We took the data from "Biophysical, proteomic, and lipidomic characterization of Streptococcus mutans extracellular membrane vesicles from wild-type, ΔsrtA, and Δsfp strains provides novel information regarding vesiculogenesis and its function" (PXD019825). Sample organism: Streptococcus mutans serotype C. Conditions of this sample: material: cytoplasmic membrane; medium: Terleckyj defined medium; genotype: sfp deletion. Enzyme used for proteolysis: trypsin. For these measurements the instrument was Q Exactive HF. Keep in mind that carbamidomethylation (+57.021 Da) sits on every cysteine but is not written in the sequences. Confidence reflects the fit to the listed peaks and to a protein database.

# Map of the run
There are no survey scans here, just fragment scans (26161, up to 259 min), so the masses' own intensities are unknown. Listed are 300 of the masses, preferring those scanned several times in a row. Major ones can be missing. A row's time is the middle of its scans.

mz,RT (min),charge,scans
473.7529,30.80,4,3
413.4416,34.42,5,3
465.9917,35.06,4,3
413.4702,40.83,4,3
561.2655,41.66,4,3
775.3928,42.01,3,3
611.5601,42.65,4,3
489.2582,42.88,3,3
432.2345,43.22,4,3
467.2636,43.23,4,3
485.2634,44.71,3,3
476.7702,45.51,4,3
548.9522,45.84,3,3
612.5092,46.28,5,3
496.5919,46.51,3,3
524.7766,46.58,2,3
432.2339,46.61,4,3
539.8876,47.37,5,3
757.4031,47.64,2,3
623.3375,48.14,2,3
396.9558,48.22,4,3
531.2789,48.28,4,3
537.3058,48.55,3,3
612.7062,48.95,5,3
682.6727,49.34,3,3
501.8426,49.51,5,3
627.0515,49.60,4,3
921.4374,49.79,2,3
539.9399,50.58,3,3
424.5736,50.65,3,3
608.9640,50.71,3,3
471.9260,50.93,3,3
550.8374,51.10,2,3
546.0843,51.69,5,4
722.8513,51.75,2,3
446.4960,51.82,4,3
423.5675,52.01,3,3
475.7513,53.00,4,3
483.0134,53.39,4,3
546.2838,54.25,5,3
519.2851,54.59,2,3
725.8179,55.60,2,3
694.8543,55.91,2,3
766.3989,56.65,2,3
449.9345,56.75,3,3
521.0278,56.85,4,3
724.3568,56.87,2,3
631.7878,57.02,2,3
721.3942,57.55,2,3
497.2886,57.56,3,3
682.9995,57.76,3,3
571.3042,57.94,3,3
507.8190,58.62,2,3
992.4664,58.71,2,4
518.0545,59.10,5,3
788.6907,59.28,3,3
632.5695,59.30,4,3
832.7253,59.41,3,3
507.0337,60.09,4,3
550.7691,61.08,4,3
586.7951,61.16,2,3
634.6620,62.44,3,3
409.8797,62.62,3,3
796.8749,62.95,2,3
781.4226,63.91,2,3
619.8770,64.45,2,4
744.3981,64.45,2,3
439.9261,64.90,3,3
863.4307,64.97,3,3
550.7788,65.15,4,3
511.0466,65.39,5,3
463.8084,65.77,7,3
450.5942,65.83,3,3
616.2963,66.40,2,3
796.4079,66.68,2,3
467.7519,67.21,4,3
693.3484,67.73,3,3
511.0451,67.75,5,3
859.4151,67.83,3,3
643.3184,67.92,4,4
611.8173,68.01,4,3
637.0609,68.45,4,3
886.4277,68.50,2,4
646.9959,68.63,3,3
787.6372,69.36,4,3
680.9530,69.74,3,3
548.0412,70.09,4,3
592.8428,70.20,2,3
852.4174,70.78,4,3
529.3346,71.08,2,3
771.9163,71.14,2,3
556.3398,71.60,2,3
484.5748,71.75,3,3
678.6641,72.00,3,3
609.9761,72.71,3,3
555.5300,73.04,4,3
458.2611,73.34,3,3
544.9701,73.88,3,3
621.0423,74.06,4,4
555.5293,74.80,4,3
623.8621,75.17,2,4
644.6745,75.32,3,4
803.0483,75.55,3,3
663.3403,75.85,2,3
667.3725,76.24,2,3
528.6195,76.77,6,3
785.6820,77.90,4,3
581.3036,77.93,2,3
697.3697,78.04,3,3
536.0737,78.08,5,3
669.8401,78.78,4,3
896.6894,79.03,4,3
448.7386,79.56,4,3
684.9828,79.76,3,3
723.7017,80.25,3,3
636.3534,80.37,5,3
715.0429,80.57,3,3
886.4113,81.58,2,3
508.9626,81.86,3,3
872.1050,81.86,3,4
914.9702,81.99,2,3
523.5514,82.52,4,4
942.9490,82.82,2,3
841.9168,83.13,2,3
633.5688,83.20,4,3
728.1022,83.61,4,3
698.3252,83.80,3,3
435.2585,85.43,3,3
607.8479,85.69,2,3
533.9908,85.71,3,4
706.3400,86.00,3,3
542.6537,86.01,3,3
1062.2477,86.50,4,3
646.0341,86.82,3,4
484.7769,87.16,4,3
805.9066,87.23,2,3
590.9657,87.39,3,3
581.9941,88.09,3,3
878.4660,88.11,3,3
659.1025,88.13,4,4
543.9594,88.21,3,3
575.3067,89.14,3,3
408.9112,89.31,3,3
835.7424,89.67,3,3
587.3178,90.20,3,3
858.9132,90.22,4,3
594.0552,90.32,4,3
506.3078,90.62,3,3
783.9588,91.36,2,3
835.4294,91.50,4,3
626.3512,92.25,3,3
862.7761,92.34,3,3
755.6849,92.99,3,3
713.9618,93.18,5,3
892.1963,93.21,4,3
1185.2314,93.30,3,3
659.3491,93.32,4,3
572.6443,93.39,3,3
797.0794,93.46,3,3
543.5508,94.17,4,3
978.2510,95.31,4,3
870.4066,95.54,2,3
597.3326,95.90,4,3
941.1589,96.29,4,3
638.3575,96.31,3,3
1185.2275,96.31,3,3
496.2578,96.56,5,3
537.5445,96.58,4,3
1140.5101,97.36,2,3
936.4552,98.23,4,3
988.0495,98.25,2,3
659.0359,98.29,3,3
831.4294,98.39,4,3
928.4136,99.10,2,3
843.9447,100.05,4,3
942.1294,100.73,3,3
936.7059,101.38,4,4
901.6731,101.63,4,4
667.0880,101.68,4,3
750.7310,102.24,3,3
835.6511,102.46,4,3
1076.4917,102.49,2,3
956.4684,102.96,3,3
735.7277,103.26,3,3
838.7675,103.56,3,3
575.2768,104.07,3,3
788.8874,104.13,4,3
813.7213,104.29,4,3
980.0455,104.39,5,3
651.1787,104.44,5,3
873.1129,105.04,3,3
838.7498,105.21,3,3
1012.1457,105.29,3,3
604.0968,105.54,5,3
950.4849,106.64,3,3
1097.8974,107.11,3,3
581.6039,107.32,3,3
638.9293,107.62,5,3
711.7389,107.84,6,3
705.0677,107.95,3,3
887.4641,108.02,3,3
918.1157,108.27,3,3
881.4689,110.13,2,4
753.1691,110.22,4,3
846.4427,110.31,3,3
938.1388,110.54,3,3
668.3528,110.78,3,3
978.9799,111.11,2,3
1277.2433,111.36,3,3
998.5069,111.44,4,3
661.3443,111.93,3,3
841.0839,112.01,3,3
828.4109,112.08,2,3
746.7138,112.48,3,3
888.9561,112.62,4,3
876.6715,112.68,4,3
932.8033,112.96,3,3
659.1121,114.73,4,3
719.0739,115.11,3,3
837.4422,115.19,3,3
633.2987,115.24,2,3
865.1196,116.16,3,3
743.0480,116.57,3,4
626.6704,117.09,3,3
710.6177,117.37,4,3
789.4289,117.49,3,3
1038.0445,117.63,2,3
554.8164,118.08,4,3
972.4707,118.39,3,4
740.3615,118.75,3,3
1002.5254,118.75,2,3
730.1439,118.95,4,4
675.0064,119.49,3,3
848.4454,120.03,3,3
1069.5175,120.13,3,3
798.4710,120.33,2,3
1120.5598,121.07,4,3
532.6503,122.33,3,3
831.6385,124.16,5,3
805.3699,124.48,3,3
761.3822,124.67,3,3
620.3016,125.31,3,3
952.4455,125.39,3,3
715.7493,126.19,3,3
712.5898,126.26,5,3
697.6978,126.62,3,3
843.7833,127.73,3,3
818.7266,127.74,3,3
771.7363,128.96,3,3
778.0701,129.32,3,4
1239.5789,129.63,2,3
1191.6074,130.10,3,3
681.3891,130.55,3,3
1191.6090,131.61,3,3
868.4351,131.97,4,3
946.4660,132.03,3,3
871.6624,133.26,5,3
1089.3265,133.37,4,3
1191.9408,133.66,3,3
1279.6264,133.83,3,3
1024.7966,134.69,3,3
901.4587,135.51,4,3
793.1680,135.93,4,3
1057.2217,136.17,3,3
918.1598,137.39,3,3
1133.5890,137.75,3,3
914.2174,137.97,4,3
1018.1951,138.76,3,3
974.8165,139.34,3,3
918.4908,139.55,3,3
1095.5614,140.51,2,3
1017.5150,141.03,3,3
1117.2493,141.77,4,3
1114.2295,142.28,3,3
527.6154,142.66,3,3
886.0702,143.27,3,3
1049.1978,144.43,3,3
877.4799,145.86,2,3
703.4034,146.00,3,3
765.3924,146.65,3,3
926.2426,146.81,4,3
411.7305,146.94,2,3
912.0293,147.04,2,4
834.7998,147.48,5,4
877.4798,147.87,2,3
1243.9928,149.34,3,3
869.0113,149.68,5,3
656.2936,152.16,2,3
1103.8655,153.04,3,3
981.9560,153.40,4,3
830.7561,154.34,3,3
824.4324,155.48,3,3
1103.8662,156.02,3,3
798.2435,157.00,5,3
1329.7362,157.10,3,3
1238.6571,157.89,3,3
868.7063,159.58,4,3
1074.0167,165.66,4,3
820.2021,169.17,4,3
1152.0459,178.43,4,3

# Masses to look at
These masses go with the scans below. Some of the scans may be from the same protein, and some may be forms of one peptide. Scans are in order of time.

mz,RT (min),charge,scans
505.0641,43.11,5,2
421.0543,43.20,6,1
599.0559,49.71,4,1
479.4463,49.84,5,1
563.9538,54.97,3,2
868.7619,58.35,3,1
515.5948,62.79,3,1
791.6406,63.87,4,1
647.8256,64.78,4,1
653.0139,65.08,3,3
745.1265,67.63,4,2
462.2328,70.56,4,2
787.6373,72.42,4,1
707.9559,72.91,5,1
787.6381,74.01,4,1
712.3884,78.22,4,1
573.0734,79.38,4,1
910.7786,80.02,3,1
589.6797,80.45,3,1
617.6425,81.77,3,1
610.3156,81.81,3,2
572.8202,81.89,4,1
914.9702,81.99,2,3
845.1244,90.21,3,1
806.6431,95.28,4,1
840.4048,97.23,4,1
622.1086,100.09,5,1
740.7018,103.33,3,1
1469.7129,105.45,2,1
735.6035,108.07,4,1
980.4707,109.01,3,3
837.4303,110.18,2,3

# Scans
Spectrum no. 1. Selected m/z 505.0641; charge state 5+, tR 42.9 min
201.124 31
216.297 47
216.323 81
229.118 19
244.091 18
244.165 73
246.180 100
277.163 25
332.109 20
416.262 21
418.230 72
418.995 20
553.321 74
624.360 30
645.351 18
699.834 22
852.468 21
Peptide matches:
1) KHENNQVKLNFTSEDLAHQIR (60%)
From: Amino acid ABC transporter substrate-binding protein (IGS65_008915, A0AAX1K2E1), if the peptide is right
Ions assigned: 277.163 -> y4^2+; 332.109 -> SED internal; 416.262 -> y3; 553.321 -> y4; 624.360 -> y5; 852.468 -> y7

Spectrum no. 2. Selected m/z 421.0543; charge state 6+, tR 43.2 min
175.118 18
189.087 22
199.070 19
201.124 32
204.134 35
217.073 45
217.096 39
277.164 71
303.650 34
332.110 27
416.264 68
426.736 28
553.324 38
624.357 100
Peptide matches:
1) KHENNQVKLNFTSEDLAHQIR (90%)
From: Amino acid ABC transporter substrate-binding protein (IGS65_008915, A0AAX1K2E1)
Ions assigned: 175.118 -> y1; 189.087 -> TS internal; 277.164 -> y4^2+; 332.110 -> SED internal; 416.264 -> y3; 426.736 -> y7^2+; 553.324 -> y4; 624.357 -> y5

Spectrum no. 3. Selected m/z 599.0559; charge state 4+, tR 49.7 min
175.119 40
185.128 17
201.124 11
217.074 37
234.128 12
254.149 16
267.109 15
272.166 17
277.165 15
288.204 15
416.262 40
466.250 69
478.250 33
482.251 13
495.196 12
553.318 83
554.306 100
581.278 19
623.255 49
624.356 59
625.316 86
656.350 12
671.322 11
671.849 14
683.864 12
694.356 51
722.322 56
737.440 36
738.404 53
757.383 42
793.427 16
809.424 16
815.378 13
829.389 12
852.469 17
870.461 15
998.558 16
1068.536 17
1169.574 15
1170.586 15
Compared with scan 2, this peptide measures about 128.09 Da lighter. The peaks in common include that scan's y1, y3, y4, y4^2+ and y5.
Peptide matches:
1) HENNQVKLNFTSEDLAHQIR (99%)
From: Amino acid ABC transporter substrate-binding protein (IGS65_008915, A0AAX1K2E1)
Ions assigned: 175.119 -> y1; 185.128 -> LA internal; 267.109 -> b2; 277.165 -> y4^2+; 288.204 -> y2; 416.262 -> y3; 482.251 -> b8^2+; 495.196 -> b4; 553.318 -> y4; 623.255 -> b5; 624.356 -> y5; 722.322 -> b6; 737.440 -> y6; 852.469 -> y7; 1068.536 -> y9; 1169.574 -> y10; 1170.586 -> y10 13C

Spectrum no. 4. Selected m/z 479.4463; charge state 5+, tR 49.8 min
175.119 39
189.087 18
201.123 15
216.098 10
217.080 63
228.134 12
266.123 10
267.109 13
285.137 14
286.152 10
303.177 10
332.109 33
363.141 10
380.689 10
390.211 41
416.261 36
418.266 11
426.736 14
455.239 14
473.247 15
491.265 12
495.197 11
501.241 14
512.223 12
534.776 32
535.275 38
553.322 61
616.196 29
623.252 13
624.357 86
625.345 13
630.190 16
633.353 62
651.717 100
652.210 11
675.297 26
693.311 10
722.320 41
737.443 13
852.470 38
Same neutral mass as scan 3, at another charge and at about the same time. Shared peaks include that scan's b5, b6, y1, y3, y4, y5, y6 and y7.
Peptide matches:
1) HENNQVKLNFTSEDLAHQIR (98%)
From: Amino acid ABC transporter substrate-binding protein (IGS65_008915, A0AAX1K2E1)
Ions assigned: 175.119 -> y1; 189.087 -> TS internal; 217.080 -> SE internal; 228.134 -> QV internal; 266.123 -> HQ internal; 267.109 -> b2; 332.109 -> SED internal; 363.141 -> b3-H2O; 416.261 -> y3; 426.736 -> y7^2+; 473.247 -> b8-H2O^2+; 491.265 -> y8^2+; 495.197 -> b4; 534.776 -> y9^2+; 535.275 -> y9^2+ 13C; 553.322 -> y4; 623.252 -> b5; 624.357 -> y5; 722.320 -> b6; 737.443 -> y6; 852.470 -> y7

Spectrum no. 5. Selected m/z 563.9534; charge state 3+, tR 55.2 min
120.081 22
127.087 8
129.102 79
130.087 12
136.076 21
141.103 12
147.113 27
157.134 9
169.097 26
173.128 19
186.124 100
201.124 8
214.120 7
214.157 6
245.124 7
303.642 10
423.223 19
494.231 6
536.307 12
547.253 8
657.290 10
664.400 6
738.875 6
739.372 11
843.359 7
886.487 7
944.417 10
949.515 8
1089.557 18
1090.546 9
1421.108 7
Peptide matches:
1) NVSDGKYDFKIFEK (90%)
From: Amino acid ABC transporter substrate-binding protein (IGS65_008915, A0AAX1K2E1)
Ions assigned: 120.081 -> immonium F; 129.102 -> y1-H2O; 130.087 -> y1-NH3; 136.076 -> immonium Y; 147.113 -> y1; 186.124 -> a2; 214.120 -> b2; 423.223 -> y3; 536.307 -> y4; 664.400 -> y5; 738.875 -> y12^2+; 739.372 -> y12^2+ 13C; 1089.557 -> y8

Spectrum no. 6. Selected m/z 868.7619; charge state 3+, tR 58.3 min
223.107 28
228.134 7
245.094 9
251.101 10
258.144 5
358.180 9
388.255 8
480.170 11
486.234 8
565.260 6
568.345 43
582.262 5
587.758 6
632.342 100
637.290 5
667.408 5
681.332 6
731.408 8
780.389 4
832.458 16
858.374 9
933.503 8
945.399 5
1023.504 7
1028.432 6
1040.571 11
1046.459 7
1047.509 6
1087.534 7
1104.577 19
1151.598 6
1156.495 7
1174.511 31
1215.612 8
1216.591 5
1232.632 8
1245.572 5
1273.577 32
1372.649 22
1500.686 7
Peptide matches:
1) SYNDIAGHSTQVVQGNTTVPM(ox)LQK (99%)
From: Amino acid ABC transporter substrate-binding protein (IGS65_008915, A0AAX1K2E1)
Ions assigned: 223.107 -> a2; 228.134 -> QV internal; 245.094 -> PM(ox) internal; 251.101 -> b2; 258.144 -> y2-NH3; 358.180 -> PM(ox)L internal; 388.255 -> y3; 480.170 -> b4; 486.234 -> PM(ox)LQ internal; 568.345 -> y5-CH4SO; 587.758 -> b11^2+; 632.342 -> y5; 637.290 -> b12^2+; 667.408 -> y6-CH4SO; 731.408 -> y6; 832.458 -> y7; 858.374 -> b8; 933.503 -> y8; 945.399 -> b9; 1028.432 -> b10-H2O; 1040.571 -> y10-CH4SO; 1046.459 -> b10; 1087.534 -> y10-NH3; 1104.577 -> y10; 1156.495 -> b11-H2O; 1174.511 -> b11; 1215.612 -> y11-NH3; 1232.632 -> y11; 1273.577 -> b12; 1372.649 -> b13; 1500.686 -> b14

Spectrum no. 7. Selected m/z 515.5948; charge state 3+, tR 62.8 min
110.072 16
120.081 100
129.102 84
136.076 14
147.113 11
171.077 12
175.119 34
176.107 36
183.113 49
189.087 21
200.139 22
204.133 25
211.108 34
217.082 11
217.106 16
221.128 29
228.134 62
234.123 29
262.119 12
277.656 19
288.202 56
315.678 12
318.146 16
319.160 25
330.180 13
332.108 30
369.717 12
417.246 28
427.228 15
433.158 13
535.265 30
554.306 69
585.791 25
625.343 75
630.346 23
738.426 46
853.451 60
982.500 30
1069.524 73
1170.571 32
Peptide matches:
1) LNFTSEDLAHQ(deam)IR (99%)
From: Amino acid ABC transporter substrate-binding protein (IGS65_008915, A0AAX1K2E1)
Ions assigned: 110.072 -> immonium H; 120.081 -> immonium F; 171.077 -> TS-H2O internal; 175.119 -> y1; 189.087 -> TS internal; 200.139 -> a2; 211.108 -> b2-NH3; 217.082 -> SE internal; 228.134 -> b2; 234.123 -> NF-CO internal; 262.119 -> NF internal; 277.656 -> y4^2+; 288.202 -> y2; 332.108 -> SED internal; 369.717 -> y6^2+; 417.246 -> y3; 427.228 -> y7^2+; 433.158 -> TSED internal; 535.265 -> y9^2+; 554.306 -> y4; 585.791 -> y10^2+; 625.343 -> y5; 738.426 -> y6; 853.451 -> y7; 982.500 -> y8; 1069.524 -> y9; 1170.571 -> y10

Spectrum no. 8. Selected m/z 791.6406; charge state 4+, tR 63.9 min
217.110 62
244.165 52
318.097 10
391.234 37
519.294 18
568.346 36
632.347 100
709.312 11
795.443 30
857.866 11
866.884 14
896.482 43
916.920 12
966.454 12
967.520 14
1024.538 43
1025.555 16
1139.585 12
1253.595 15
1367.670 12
Peptide matches:
1) DSDIKSYN(deam)DIAGHSTQVVQGNTTVPM(ox)LQK (35%)
2) DSDIKSYNDIAGHSTQ(deam)VVQGNTTVPM(ox)LQK (10%)
3) DSDIKSYNDIAGHSTQVVQGNTTVPM(ox)LQK with an M+1 precursor (5%)
From: Amino acid ABC transporter substrate-binding protein (IGS65_008915, A0AAX1K2E1), if the peptide is right
Ions assigned (best match): 318.097 -> b3; 568.346 -> y5-CH4SO; 632.347 -> y5; 709.312 -> b13^2+; 916.920 -> b17^2+; 966.454 -> b18^2+

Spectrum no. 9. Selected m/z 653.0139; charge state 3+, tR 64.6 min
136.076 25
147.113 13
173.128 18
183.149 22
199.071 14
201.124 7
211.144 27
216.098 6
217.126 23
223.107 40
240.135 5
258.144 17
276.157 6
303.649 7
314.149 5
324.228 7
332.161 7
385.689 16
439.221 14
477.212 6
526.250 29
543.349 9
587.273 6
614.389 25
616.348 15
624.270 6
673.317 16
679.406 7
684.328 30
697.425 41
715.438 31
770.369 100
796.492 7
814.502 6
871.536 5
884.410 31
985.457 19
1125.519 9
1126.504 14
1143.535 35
Peptide matches:
1) KTVTLATVGTTNPFSYEK (99%)
From: Amino acid ABC transporter substrate-binding protein (IGS65_008915, A0AAX1K2E1)
Ions assigned: 136.076 -> immonium Y; 147.113 -> y1; 173.128 -> TV-CO internal; 201.124 -> TV internal; 216.098 -> TN internal; 258.144 -> y2-H2O; 276.157 -> y2; 314.149 -> PFS-H2O internal; 332.161 -> PFS internal; 385.689 -> y6^2+; 439.221 -> y3; 526.250 -> y4; 543.349 -> b5; 614.389 -> b6; 624.270 -> PFSYE internal; 673.317 -> y5; 697.425 -> b7-H2O; 715.438 -> b7; 770.369 -> y6; 796.492 -> b8-H2O; 814.502 -> b8; 871.536 -> b9; 884.410 -> y7; 985.457 -> y8; 1125.519 -> y10-H2O; 1126.504 -> y10-NH3; 1143.535 -> y10

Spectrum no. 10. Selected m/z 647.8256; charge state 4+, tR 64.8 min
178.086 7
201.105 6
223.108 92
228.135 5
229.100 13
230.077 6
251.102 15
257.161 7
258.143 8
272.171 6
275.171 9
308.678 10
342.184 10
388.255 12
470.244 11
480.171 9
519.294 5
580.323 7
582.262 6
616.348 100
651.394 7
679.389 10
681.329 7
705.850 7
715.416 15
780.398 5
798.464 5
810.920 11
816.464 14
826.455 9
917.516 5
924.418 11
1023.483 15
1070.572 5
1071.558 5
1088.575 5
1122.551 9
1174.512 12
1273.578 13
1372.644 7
Relative to scan 6, the neutral mass is about 15.99 Da lighter. Recurring here: scan 6's b2, b4, b11, b12, b13 and y3. Shifted by that mass: scan 6's y5 to 616.348, y6 to 715.416, y7 to 816.464, y8 to 917.516, y10 to 1088.575.
Peptide matches:
1) SYNDIAGHSTQVVQGNTTVPMLQK (99%)
From: Amino acid ABC transporter substrate-binding protein (IGS65_008915, A0AAX1K2E1)
Ions assigned: 201.105 -> PM-CO internal; 223.108 -> a2; 228.135 -> QV internal; 229.100 -> PM internal; 230.077 -> ND internal; 251.102 -> b2; 257.161 -> y2-H2O; 258.143 -> y2-NH3; 275.171 -> y2; 308.678 -> y5^2+; 342.184 -> PML internal; 388.255 -> y3; 470.244 -> PMLQ internal; 480.171 -> b4; 519.294 -> y4; 616.348 -> y5; 715.416 -> y6; 816.464 -> y7; 917.516 -> y8; 1070.572 -> y10-H2O; 1071.558 -> y10-NH3; 1088.575 -> y10; 1174.512 -> b11; 1273.578 -> b12; 1372.644 -> b13

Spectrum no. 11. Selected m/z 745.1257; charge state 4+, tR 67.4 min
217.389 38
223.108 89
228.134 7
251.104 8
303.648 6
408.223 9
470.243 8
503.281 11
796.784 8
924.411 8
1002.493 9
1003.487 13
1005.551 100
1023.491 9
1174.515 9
Relative to scan 10, the neutral mass is about 389.20 Da heavier. Shared peaks include that scan's b2 and b11. Shifted by that mass, divided by the ion's charge: scan 10's y5 to 1005.551 (y8 here), y5^2+ to 503.281 (y8^2+ here).
Peptide matches:
1) SYNDIAGHSTQVVQGNTTVPMLQKFNK (60%)
From: Amino acid ABC transporter substrate-binding protein (IGS65_008915, A0AAX1K2E1), if the peptide is right
Ions assigned: 223.108 -> a2; 228.134 -> QV internal; 251.104 -> b2; 408.223 -> y3; 470.243 -> PMLQ internal; 503.281 -> y8^2+; 1005.551 -> y8; 1174.515 -> b11

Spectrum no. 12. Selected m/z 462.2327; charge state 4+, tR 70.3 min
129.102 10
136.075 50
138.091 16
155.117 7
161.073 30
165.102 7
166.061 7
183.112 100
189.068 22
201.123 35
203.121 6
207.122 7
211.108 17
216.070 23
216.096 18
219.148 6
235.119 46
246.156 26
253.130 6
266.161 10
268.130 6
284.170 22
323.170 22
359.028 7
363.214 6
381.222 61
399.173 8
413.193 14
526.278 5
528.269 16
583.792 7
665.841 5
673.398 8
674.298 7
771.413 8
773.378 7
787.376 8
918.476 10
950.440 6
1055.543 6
Peptide matches:
1) EVGMVFQHFNLYPHK (90%)
From: Amino acid ABC transporter, ATP-binding protein (glnQ, Q8DT63)
Ions assigned: 129.102 -> y1-H2O; 136.075 -> immonium Y; 201.123 -> a2; 211.108 -> b2-H2O; 266.161 -> y2-H2O; 268.130 -> b3-H2O; 284.170 -> y2; 363.214 -> y3-H2O; 381.222 -> y3; 399.173 -> b4-H2O; 413.193 -> FQH internal; 526.278 -> y4-H2O; 528.269 -> y8^2+; 583.792 -> y9-NH3^2+; 665.841 -> y10^2+; 771.413 -> y6; 918.476 -> y7; 1055.543 -> y8

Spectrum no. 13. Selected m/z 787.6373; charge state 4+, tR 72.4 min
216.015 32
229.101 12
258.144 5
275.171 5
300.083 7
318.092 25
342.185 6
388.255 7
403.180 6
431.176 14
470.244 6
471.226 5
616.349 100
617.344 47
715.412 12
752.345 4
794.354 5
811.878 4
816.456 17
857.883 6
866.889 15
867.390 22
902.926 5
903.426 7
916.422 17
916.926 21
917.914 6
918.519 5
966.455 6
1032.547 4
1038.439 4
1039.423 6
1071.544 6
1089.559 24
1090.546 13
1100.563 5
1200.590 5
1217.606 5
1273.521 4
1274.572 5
Against scan 10, this peptide measures about 559.25 Da heavier. Shared peaks include scan 10's y2, y3, y5, y6 and y7.
Peptide matches:
1) DSDIKSYNDIAGHSTQVVQGN(deam)TTVPMLQK (95%)
From: Amino acid ABC transporter substrate-binding protein (IGS65_008915, A0AAX1K2E1)
Ions assigned: 229.101 -> PM internal; 258.144 -> y2-NH3; 275.171 -> y2; 300.083 -> b3-H2O; 318.092 -> b3; 342.185 -> PML internal; 388.255 -> y3; 403.180 -> a4; 431.176 -> b4; 470.244 -> PMLQ internal; 616.349 -> y5; 715.412 -> y6; 752.345 -> b14^2+; 794.354 -> b15-NH3^2+; 816.456 -> y7; 857.883 -> b16-H2O^2+; 866.889 -> b16^2+; 867.390 -> b16^2+ 13C; 916.422 -> b17^2+; 916.926 -> b17^2+ 13C; 1032.547 -> y9; 1038.439 -> b9; 1071.544 -> y10-H2O; 1089.559 -> y10; 1200.590 -> y11-NH3; 1217.606 -> y11

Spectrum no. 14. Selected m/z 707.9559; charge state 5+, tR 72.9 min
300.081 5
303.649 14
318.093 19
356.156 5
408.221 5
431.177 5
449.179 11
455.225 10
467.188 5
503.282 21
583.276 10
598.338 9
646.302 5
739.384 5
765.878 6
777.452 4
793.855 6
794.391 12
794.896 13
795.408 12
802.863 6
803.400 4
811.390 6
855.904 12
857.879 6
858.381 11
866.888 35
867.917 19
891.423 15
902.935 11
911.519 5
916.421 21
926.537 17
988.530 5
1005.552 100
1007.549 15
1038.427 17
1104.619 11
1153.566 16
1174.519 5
Against scan 13, this peptide measures about 388.22 Da heavier. Recurring here: that scan's b3, b4, b9, b16^2+ and b17^2+.
Peptide matches:
1) DSDIKSYNDIAGHSTQVVQGNTTVPMLQKFNK (90%)
From: Amino acid ABC transporter substrate-binding protein (IGS65_008915, A0AAX1K2E1)
Ions assigned: 300.081 -> b3-H2O; 318.093 -> b3; 408.221 -> y3; 431.177 -> b4; 503.282 -> y8^2+; 598.338 -> PMLQK internal; 646.302 -> b6; 739.384 -> y13^2+; 777.452 -> y6; 793.855 -> b15-H2O^2+; 794.896 -> y14-NH3^2+; 802.863 -> b15^2+; 811.390 -> b23^3+; 857.879 -> b16-H2O^2+; 858.381 -> b16-NH3^2+; 866.888 -> b16^2+; 916.421 -> b17^2+; 988.530 -> y8-NH3; 1005.552 -> y8; 1038.427 -> b9; 1104.619 -> y9

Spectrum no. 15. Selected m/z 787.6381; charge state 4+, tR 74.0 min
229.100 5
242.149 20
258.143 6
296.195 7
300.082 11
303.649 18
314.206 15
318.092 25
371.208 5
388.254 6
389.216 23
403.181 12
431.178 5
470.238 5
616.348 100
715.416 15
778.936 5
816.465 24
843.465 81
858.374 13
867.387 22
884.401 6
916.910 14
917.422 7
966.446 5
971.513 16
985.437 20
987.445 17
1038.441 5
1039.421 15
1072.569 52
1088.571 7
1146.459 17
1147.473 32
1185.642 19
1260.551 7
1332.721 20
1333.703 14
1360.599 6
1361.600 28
Same precursor as scan 13, but 2 min later. A modification may sit on another residue here, which would move the fragments between the two sites. Shared peaks include scan 13's b3, b4, y3, y5, y6 and y7.
Peptide matches:
1) DSDIKSYN(deam)DIAGHSTQVVQGNTTVPMLQK (70%)
2) DSDIKSYNDIAGHSTQ(deam)VVQGNTTVPMLQK (10%)
These differ only in where the modification sits.
From: Amino acid ABC transporter substrate-binding protein (IGS65_008915, A0AAX1K2E1), if the peptide is right
Ions assigned (best match): 242.149 -> IAG internal; 258.143 -> y2-NH3; 300.082 -> b3-H2O; 318.092 -> b3; 388.254 -> y3; 403.181 -> a4; 431.178 -> b4; 616.348 -> y5; 715.416 -> y6; 816.465 -> y7; 858.374 -> b16-H2O^2+; 867.387 -> b16^2+; 916.910 -> b17^2+; 966.446 -> b18^2+; 1039.421 -> b9; 1088.571 -> y10

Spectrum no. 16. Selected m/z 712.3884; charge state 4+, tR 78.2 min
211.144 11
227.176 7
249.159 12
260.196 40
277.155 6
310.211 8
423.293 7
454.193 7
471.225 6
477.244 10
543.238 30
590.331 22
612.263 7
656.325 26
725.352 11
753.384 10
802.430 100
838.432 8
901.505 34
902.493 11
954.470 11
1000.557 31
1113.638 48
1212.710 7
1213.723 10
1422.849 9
Peptide matches:
1) ANKYLYSNPTASNPLVLVVPKDSDIK (90%)
From: Amino acid ABC transporter substrate-binding protein (IGS65_008915, A0AAX1K2E1)
Ions assigned: 211.144 -> PL internal; 249.159 -> YL-CO internal; 260.196 -> y2; 277.155 -> YL internal; 310.211 -> PLV internal; 423.293 -> PLVL internal; 477.244 -> b4; 543.238 -> PKDSD internal; 590.331 -> b5; 656.325 -> PKDSDI internal; 753.384 -> b6; 802.430 -> y7; 901.505 -> y8; 954.470 -> b8; 1000.557 -> y9; 1113.638 -> y10; 1212.710 -> y11; 1213.723 -> y11 13C; 1422.849 -> y13

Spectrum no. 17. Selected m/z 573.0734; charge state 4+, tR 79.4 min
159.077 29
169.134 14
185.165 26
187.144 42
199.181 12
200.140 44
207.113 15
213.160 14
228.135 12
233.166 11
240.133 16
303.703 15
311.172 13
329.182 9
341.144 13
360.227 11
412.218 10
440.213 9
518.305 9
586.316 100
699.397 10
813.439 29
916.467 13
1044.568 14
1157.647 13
Peptide matches:
1) IFEKISAETIIKEQGLDNLK (60%)
From: Amino acid ABC transporter substrate-binding protein (IGS65_008915, A0AAX1K2E1), if the peptide is right
Ions assigned: 233.166 -> a2; 518.305 -> b4; 916.467 -> y8; 1044.568 -> y9; 1157.647 -> y10

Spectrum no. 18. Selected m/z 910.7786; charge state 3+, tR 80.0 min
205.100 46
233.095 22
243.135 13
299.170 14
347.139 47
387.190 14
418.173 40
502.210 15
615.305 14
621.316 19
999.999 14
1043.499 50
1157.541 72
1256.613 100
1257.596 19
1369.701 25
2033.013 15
Peptide matches:
1) TMNALESIDSGELIVNGHEVTNASTK (90%)
From: Amino acid ABC transporter, ATP-binding protein (glnQ, Q8DT63)
Ions assigned: 205.100 -> a2; 233.095 -> b2; 299.170 -> NAL internal; 347.139 -> b3; 418.173 -> b4; 621.316 -> y6; 1043.499 -> y10; 1157.541 -> y11; 1256.613 -> y12; 1369.701 -> y13

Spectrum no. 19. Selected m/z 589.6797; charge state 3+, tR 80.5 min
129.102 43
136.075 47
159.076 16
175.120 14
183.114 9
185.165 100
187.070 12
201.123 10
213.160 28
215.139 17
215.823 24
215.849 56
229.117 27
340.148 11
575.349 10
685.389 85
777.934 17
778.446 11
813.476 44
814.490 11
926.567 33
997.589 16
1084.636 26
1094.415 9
Peptide matches:
1) IVEIDLSAIKPSISGPK (90%)
From: Aconitate hydratase A (acn, Q59938)
Ions assigned: 129.102 -> y1-H2O; 159.076 -> SA internal; 183.114 -> LS-H2O internal; 185.165 -> a2; 201.123 -> LS internal; 213.160 -> b2; 229.117 -> VE internal; 685.389 -> y7; 777.934 -> y15^2+; 813.476 -> y8; 926.567 -> y9; 1084.636 -> y11

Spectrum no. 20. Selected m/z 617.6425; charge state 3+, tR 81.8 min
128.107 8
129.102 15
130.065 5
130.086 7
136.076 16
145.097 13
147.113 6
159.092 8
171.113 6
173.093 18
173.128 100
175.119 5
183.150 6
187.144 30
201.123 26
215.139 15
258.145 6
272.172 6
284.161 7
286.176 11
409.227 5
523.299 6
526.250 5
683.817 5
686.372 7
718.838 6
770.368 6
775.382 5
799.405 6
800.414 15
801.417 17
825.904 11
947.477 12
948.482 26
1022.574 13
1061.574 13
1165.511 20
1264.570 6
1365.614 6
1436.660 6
Peptide matches: no peptide assigned

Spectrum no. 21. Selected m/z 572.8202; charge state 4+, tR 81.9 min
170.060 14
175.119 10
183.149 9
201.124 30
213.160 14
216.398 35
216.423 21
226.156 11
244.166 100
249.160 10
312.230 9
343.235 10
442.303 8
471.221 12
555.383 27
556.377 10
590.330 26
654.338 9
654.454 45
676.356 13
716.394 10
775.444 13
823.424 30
Peptide matches:
1) ANKYLYSNPTASNPLVLVVPK (90%)
From: Amino acid ABC transporter substrate-binding protein (IGS65_008915, A0AAX1K2E1)
Ions assigned: 213.160 -> LV internal; 226.156 -> y2-H2O; 244.166 -> y2; 312.230 -> VLV internal; 343.235 -> y3; 442.303 -> y4; 471.221 -> PTASN internal; 555.383 -> y5; 590.330 -> b5; 654.454 -> y6

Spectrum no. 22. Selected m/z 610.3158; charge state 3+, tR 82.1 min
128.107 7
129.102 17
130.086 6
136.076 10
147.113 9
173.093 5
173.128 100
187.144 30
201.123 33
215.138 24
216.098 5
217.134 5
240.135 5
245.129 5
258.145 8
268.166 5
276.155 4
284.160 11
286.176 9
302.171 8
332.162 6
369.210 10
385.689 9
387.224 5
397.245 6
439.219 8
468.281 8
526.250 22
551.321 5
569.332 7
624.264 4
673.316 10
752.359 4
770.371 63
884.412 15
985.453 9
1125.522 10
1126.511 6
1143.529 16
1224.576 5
Against scan 9, this peptide measures about 128.09 Da lighter. Shared peaks include scan 9's y3, y4, y5, y6, y6^2+, y7, y8 and y10.
Peptide matches:
1) TVTLATVGTTNPFSYEK (99%)
From: Amino acid ABC transporter substrate-binding protein (IGS65_008915, A0AAX1K2E1)
Ions assigned: 129.102 -> y1-H2O; 130.086 -> y1-NH3; 136.076 -> immonium Y; 147.113 -> y1; 173.093 -> AT internal; 173.128 -> a2; 187.144 -> TL-CO internal; 201.123 -> b2; 215.138 -> TL internal; 216.098 -> TN internal; 217.134 -> PF-CO internal; 245.129 -> PF internal; 258.145 -> y2-H2O; 268.166 -> TLA-H2O internal; 276.155 -> y2; 284.160 -> b3-H2O; 286.176 -> TLA internal; 302.171 -> b3; 332.162 -> PFS internal; 385.689 -> y6^2+; 387.224 -> TLAT internal; 397.245 -> b4-H2O; 439.219 -> y3; 468.281 -> b5-H2O; 526.250 -> y4; 569.332 -> b6-H2O; 624.264 -> PFSYE internal; 673.316 -> y5; 752.359 -> y6-H2O; 770.371 -> y6; 884.412 -> y7; 985.453 -> y8; 1125.522 -> y10-H2O; 1126.511 -> y10-NH3; 1143.529 -> y10

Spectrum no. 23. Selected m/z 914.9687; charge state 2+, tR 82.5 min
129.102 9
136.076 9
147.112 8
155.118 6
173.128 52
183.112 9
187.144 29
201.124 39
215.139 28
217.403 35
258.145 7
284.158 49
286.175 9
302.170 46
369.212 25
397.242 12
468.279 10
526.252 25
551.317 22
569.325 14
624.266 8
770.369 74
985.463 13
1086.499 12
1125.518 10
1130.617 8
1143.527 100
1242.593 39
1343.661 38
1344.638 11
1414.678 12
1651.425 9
The same neutral mass as scan 22, at another charge and at about the same time. Recurring here: scan 22's b2, b3, y1, y4, y6, y8 and y10.
Peptide matches:
1) TVTLATVGTTNPFSYEK (99%)
From: Amino acid ABC transporter substrate-binding protein (IGS65_008915, A0AAX1K2E1)
Ions assigned: 129.102 -> y1-H2O; 136.076 -> immonium Y; 147.112 -> y1; 173.128 -> a2; 183.112 -> b2-H2O; 187.144 -> TL-CO internal; 201.124 -> b2; 215.139 -> TL internal; 258.145 -> y2-H2O; 284.158 -> b3-H2O; 286.175 -> TLA internal; 302.170 -> b3; 397.242 -> b4-H2O; 468.279 -> b5-H2O; 526.252 -> y4; 569.325 -> b6-H2O; 624.266 -> PFSYE internal; 770.369 -> y6; 985.463 -> y8; 1086.499 -> y9; 1125.518 -> y10-H2O; 1143.527 -> y10; 1242.593 -> y11; 1414.678 -> y13

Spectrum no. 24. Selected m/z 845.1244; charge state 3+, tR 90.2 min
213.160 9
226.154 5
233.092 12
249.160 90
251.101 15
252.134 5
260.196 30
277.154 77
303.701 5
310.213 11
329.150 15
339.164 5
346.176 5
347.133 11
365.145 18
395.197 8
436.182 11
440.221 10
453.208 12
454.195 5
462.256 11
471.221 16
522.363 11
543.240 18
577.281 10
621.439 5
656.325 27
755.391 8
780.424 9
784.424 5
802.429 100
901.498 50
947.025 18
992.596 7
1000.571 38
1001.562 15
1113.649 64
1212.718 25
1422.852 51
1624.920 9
Relative to scan 16, the neutral mass is about 313.17 Da lighter. Recurring here: scan 16's y2, y7, y8, y9, y10, y11 and y13. Moved by the same mass: scan 16's b5 to 277.154 (b2 here), b6 to 440.221 (b3 here).
Peptide matches:
1) YLYSNPTASNPLVLVVPKDSDIK (99%)
From: Amino acid ABC transporter substrate-binding protein (IGS65_008915, A0AAX1K2E1)
Ions assigned: 213.160 -> LV internal; 226.154 -> PK internal; 233.092 -> YS-H2O internal; 249.160 -> a2; 251.101 -> YS internal; 260.196 -> y2; 277.154 -> b2; 310.213 -> PLV internal; 347.133 -> YSN-H2O internal; 365.145 -> YSN internal; 440.221 -> b3; 462.256 -> y4; 471.221 -> PTASN internal; 522.363 -> PLVLV internal; 543.240 -> PKDSD internal; 577.281 -> y5; 656.325 -> PKDSDI internal; 784.424 -> y7-H2O; 802.429 -> y7; 901.498 -> y8; 1000.571 -> y9; 1113.649 -> y10; 1212.718 -> y11; 1422.852 -> y13

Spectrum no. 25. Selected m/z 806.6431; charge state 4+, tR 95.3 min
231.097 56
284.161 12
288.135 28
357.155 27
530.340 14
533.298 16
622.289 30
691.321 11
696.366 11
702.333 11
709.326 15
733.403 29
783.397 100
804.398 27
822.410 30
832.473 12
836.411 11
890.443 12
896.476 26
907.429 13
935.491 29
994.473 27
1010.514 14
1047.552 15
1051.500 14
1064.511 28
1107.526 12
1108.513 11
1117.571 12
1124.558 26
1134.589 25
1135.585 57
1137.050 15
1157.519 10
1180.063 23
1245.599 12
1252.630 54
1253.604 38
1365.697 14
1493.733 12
Peptide matches:
1) TEWTSIFSGLDSDKYQIGANNISYTKER (90%)
From: Amino acid ABC transporter substrate-binding protein (IGS65_008915, A0AAX1K2E1)
Ions assigned: 231.097 -> b2; 533.298 -> y4; 696.366 -> y5; 783.397 -> y6; 896.476 -> y7; 1010.514 -> y8; 1051.500 -> y18^2+; 1107.526 -> b20^2+; 1124.558 -> y9; 1180.063 -> y21^2+; 1252.630 -> y11; 1253.604 -> y22^2+; 1365.697 -> y12; 1493.733 -> y13
Probably co-isolated: VKANMGFGICGFSNTVDSLSAIK/3 at m/z 806.07, with 733.403 -> y7; 832.473 -> y8; 1047.552 -> y10; 1134.589 -> y11

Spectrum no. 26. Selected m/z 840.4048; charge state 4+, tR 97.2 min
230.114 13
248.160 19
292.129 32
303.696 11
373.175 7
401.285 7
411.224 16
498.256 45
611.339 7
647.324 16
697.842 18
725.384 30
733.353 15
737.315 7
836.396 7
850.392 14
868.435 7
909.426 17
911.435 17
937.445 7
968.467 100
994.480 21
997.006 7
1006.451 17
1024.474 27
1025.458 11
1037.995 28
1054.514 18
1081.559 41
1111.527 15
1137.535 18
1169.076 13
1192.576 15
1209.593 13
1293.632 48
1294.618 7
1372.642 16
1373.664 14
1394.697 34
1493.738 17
Peptide matches:
1) YQKTEWTSIFSGLDSDKYQIGAN(deam)NISYTK (90%)
2) YQKTEWTSIFSGLDSDKYQIGANN(deam)ISYTK (5%)
These differ only in where the modification sits.
From: Amino acid ABC transporter substrate-binding protein (IGS65_008915, A0AAX1K2E1)
Ions assigned (best match): 248.160 -> y2; 292.129 -> b2; 411.224 -> y3; 498.256 -> y4; 611.339 -> y5; 725.384 -> y6; 836.396 -> b6; 909.426 -> y16^2+; 911.435 -> y8; 937.445 -> b7; 968.467 -> y9; 994.480 -> y18^2+; 1006.451 -> b8-H2O; 1024.474 -> b8; 1037.995 -> y19^2+; 1081.559 -> y10; 1111.527 -> y20^2+; 1137.535 -> b9; 1192.576 -> y11-NH3; 1209.593 -> y11

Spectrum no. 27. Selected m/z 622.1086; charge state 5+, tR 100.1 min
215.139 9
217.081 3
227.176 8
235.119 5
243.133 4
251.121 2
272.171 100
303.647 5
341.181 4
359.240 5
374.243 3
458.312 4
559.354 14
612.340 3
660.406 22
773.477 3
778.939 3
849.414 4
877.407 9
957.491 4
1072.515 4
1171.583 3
Peptide matches:
1) IIFMADGEILEDTTDVDGFFKHPKDPR (60%)
From: Amino acid ABC transporter, ATP-binding protein (glnQ, Q8DT63), if the peptide is right
Ions assigned: 215.139 -> EI-CO internal; 217.081 -> DT internal; 227.176 -> b2; 235.119 -> HP internal; 243.133 -> EI internal; 272.171 -> y2; 341.181 -> PKD internal; 374.243 -> b3; 612.340 -> y5; 849.414 -> a8; 877.407 -> b8; 1171.583 -> y20-NH3^2+

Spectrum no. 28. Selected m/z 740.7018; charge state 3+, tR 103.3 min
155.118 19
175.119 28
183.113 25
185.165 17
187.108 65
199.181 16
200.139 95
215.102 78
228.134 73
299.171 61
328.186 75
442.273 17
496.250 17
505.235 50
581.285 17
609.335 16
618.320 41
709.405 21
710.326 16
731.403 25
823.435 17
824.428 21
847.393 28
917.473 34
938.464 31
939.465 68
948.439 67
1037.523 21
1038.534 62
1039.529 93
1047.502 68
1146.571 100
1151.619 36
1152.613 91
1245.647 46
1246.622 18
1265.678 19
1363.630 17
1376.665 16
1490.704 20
Peptide matches:
1) NLALEGMNMVVVTHEMGFAR with an M+1 precursor (98%)
From: Amino acid ABC transporter, ATP-binding protein (glnQ, Q8DT63)
Ions assigned: 175.119 -> y1; 200.139 -> a2; 228.134 -> b2; 299.171 -> b3; 581.285 -> y5; 710.326 -> y6; 847.393 -> y7; 948.439 -> y8; 1047.502 -> y9; 1146.571 -> y10; 1245.647 -> y11; 1376.665 -> y12

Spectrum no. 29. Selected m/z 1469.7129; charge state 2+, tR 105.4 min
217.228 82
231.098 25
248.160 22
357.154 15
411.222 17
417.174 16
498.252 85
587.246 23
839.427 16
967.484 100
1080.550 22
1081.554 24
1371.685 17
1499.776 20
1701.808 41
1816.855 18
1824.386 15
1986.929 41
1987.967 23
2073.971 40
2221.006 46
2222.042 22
Relative to scan 25, this peptide measures about 285.13 Da lighter. Shared peaks include that scan's b2. Moved by the same mass: that scan's y4 to 248.160 (y2 here), y6 to 498.252 (y4 here), y9 to 839.427 (y7 here), y11 to 967.484 (y9 here), y12 to 1080.550 (y10 here).
Peptide matches:
1) TEWTSIFSGLDSDKYQIGANNISYTK (90%)
From: Amino acid ABC transporter substrate-binding protein (IGS65_008915, A0AAX1K2E1)
Ions assigned: 231.098 -> b2; 248.160 -> y2; 411.222 -> y3; 417.174 -> b3; 498.252 -> y4; 587.246 -> b5-H2O; 839.427 -> y7; 967.484 -> y9; 1080.550 -> y10; 1081.554 -> y10 13C; 1371.685 -> y12; 1499.776 -> y13; 1701.808 -> y15; 1816.855 -> y16; 1986.929 -> y18; 2073.971 -> y19

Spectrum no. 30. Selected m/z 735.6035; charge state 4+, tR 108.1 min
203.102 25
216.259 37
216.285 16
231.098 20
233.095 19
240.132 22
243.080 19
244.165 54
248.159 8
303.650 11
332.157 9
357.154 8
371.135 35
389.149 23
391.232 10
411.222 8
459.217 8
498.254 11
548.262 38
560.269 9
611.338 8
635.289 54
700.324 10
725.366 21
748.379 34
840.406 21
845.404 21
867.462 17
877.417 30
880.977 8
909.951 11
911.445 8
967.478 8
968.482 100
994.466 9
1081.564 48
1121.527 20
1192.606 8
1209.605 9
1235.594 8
Against scan 29, the neutral mass is about 0.97 Da heavier. Recurring here: that scan's b2, y2, y3 and y4. Moved by the same mass: that scan's y7 to 840.406.
Peptide matches:
1) TEWTSIFSGLDSDKYQIGANN(deam)ISYTK (55%)
2) TEWTSIFSGLDSDKYQIGAN(deam)NISYTK (35%)
These differ only in where the modification sits.
From: Amino acid ABC transporter substrate-binding protein (IGS65_008915, A0AAX1K2E1)
Ions assigned (best match): 203.102 -> a2; 231.098 -> b2; 248.159 -> y2; 411.222 -> y3; 498.254 -> y4; 611.338 -> y5; 700.324 -> b6-H2O; 840.406 -> y7; 911.445 -> y8; 1209.605 -> y11

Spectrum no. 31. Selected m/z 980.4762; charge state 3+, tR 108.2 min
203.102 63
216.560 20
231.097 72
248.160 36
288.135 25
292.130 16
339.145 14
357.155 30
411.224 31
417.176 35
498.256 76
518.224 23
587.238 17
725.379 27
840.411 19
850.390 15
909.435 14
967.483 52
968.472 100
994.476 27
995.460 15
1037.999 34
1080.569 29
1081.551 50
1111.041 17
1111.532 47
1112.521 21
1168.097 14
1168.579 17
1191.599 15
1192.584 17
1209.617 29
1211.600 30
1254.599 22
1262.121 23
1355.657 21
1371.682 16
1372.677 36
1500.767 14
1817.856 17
Against scan 29, the neutral mass is about 1.00 Da heavier. The peaks in common include scan 29's b2, b3, y2, y3 and y4. Moved by the same mass: that scan's y7 to 840.411, y9 to 968.472, y10 to 1081.551, y12 to 1372.677, y13 to 1500.767.
Peptide matches:
1) TEWTSIFSGLDSDKYQIGAN(deam)NISYTK (95%)
From: Amino acid ABC transporter substrate-binding protein (IGS65_008915, A0AAX1K2E1)
Ions assigned: 203.102 -> a2; 231.097 -> b2; 248.160 -> y2; 288.135 -> WT internal; 292.130 -> YQ internal; 411.224 -> y3; 417.176 -> b3; 498.256 -> y4; 518.224 -> b4; 725.379 -> y6; 840.411 -> y7; 909.435 -> y16^2+; 968.472 -> y9; 994.476 -> y18^2+; 1037.999 -> y19^2+; 1081.551 -> y10; 1111.532 -> y20^2+; 1191.599 -> y11-H2O; 1192.584 -> y11-NH3; 1209.617 -> y11; 1211.600 -> y22^2+; 1262.121 -> y23^2+; 1355.657 -> y12-NH3; 1372.677 -> y12; 1500.767 -> y13; 1817.856 -> y16

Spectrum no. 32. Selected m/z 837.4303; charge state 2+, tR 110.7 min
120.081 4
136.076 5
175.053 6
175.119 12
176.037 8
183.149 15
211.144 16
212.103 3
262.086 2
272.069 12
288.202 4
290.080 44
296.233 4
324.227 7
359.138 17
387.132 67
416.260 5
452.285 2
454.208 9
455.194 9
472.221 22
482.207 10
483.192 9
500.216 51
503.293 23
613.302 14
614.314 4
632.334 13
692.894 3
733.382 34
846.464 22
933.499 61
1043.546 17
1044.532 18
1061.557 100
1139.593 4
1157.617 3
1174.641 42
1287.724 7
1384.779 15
Peptide matches: unknown

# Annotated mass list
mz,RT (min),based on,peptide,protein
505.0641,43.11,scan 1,KHENNQVKLNFTSEDLAHQIR (uncertain),"Amino acid ABC transporter substrate-binding protein (A0AAX1K2E1), if the peptide is right"
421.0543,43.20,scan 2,KHENNQVKLNFTSEDLAHQIR,Amino acid ABC transporter substrate-binding protein (A0AAX1K2E1)
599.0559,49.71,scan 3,HENNQVKLNFTSEDLAHQIR,Amino acid ABC transporter substrate-binding protein (A0AAX1K2E1)
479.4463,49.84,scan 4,HENNQVKLNFTSEDLAHQIR,Amino acid ABC transporter substrate-binding protein (A0AAX1K2E1)
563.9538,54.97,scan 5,NVSDGKYDFKIFEK,Amino acid ABC transporter substrate-binding protein (A0AAX1K2E1)
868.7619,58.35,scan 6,SYNDIAGHSTQVVQGNTTVPM(ox)LQK,Amino acid ABC transporter substrate-binding protein (A0AAX1K2E1)
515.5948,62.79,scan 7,LNFTSEDLAHQ(deam)IR,Amino acid ABC transporter substrate-binding protein (A0AAX1K2E1)
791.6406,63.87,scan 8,DSDIKSYN(deam)DIAGHSTQVVQGNTTVPM(ox)LQK (only a guess),"Amino acid ABC transporter substrate-binding protein (A0AAX1K2E1), if the peptide is right"
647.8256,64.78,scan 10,SYNDIAGHSTQVVQGNTTVPMLQK,Amino acid ABC transporter substrate-binding protein (A0AAX1K2E1)
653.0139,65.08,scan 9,KTVTLATVGTTNPFSYEK,Amino acid ABC transporter substrate-binding protein (A0AAX1K2E1)
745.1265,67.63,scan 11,SYNDIAGHSTQVVQGNTTVPMLQKFNK (uncertain),"Amino acid ABC transporter substrate-binding protein (A0AAX1K2E1), if the peptide is right"
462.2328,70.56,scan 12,EVGMVFQHFNLYPHK,glnQ
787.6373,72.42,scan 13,DSDIKSYNDIAGHSTQVVQGN(deam)TTVPMLQK,Amino acid ABC transporter substrate-binding protein (A0AAX1K2E1)
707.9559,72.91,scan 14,DSDIKSYNDIAGHSTQVVQGNTTVPMLQKFNK,Amino acid ABC transporter substrate-binding protein (A0AAX1K2E1)
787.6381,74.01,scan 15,DSDIKSYN(deam)DIAGHSTQVVQGNTTVPMLQK (uncertain),"Amino acid ABC transporter substrate-binding protein (A0AAX1K2E1), if the peptide is right"
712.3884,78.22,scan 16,ANKYLYSNPTASNPLVLVVPKDSDIK,Amino acid ABC transporter substrate-binding protein (A0AAX1K2E1)
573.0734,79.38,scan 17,IFEKISAETIIKEQGLDNLK (uncertain),"Amino acid ABC transporter substrate-binding protein (A0AAX1K2E1), if the peptide is right"
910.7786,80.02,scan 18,TMNALESIDSGELIVNGHEVTNASTK,glnQ
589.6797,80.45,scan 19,IVEIDLSAIKPSISGPK,acn
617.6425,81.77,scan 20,unlabelled,-
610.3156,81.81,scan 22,TVTLATVGTTNPFSYEK,Amino acid ABC transporter substrate-binding protein (A0AAX1K2E1)
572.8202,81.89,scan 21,ANKYLYSNPTASNPLVLVVPK,Amino acid ABC transporter substrate-binding protein (A0AAX1K2E1)
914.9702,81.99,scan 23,TVTLATVGTTNPFSYEK,Amino acid ABC transporter substrate-binding protein (A0AAX1K2E1)
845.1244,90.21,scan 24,YLYSNPTASNPLVLVVPKDSDIK,Amino acid ABC transporter substrate-binding protein (A0AAX1K2E1)
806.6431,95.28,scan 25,TEWTSIFSGLDSDKYQIGANNISYTKER,Amino acid ABC transporter substrate-binding protein (A0AAX1K2E1)
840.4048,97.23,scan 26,YQKTEWTSIFSGLDSDKYQIGAN(deam)NISYTK (site uncertain),Amino acid ABC transporter substrate-binding protein (A0AAX1K2E1)
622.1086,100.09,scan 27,IIFMADGEILEDTTDVDGFFKHPKDPR (uncertain),"glnQ, if the peptide is right"
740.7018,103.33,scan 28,NLALEGMNMVVVTHEMGFAR with an M+1 precursor,glnQ
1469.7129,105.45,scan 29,TEWTSIFSGLDSDKYQIGANNISYTK,Amino acid ABC transporter substrate-binding protein (A0AAX1K2E1)
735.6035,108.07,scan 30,TEWTSIFSGLDSDKYQIGANN(deam)ISYTK (site uncertain),Amino acid ABC transporter substrate-binding protein (A0AAX1K2E1)
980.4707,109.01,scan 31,TEWTSIFSGLDSDKYQIGAN(deam)NISYTK,Amino acid ABC transporter substrate-binding protein (A0AAX1K2E1)
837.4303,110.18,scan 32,unlabelled,-

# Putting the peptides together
- Scans 2, 3, 4, 5, 6, 7, 9, 10, 13, 14, 16, 21, 22, 23, 24, 25, 26, 29, 30 and 31: 15 peptides of Amino acid ABC transporter substrate-binding protein (IGS65_008915, A0AAX1K2E1). These scans cover residues 30-47 and 73-191 of its 267 residues. Scans 1, 8, 11, 15 and 17 may belong here too.
- Scans 12, 18 and 28: 3 peptides of Amino acid ABC transporter, ATP-binding protein (glnQ, Q8DT63). These scans cover residues 48-73, 81-95 and 184-203 of its 260 residues. Scan 27 may belong here too.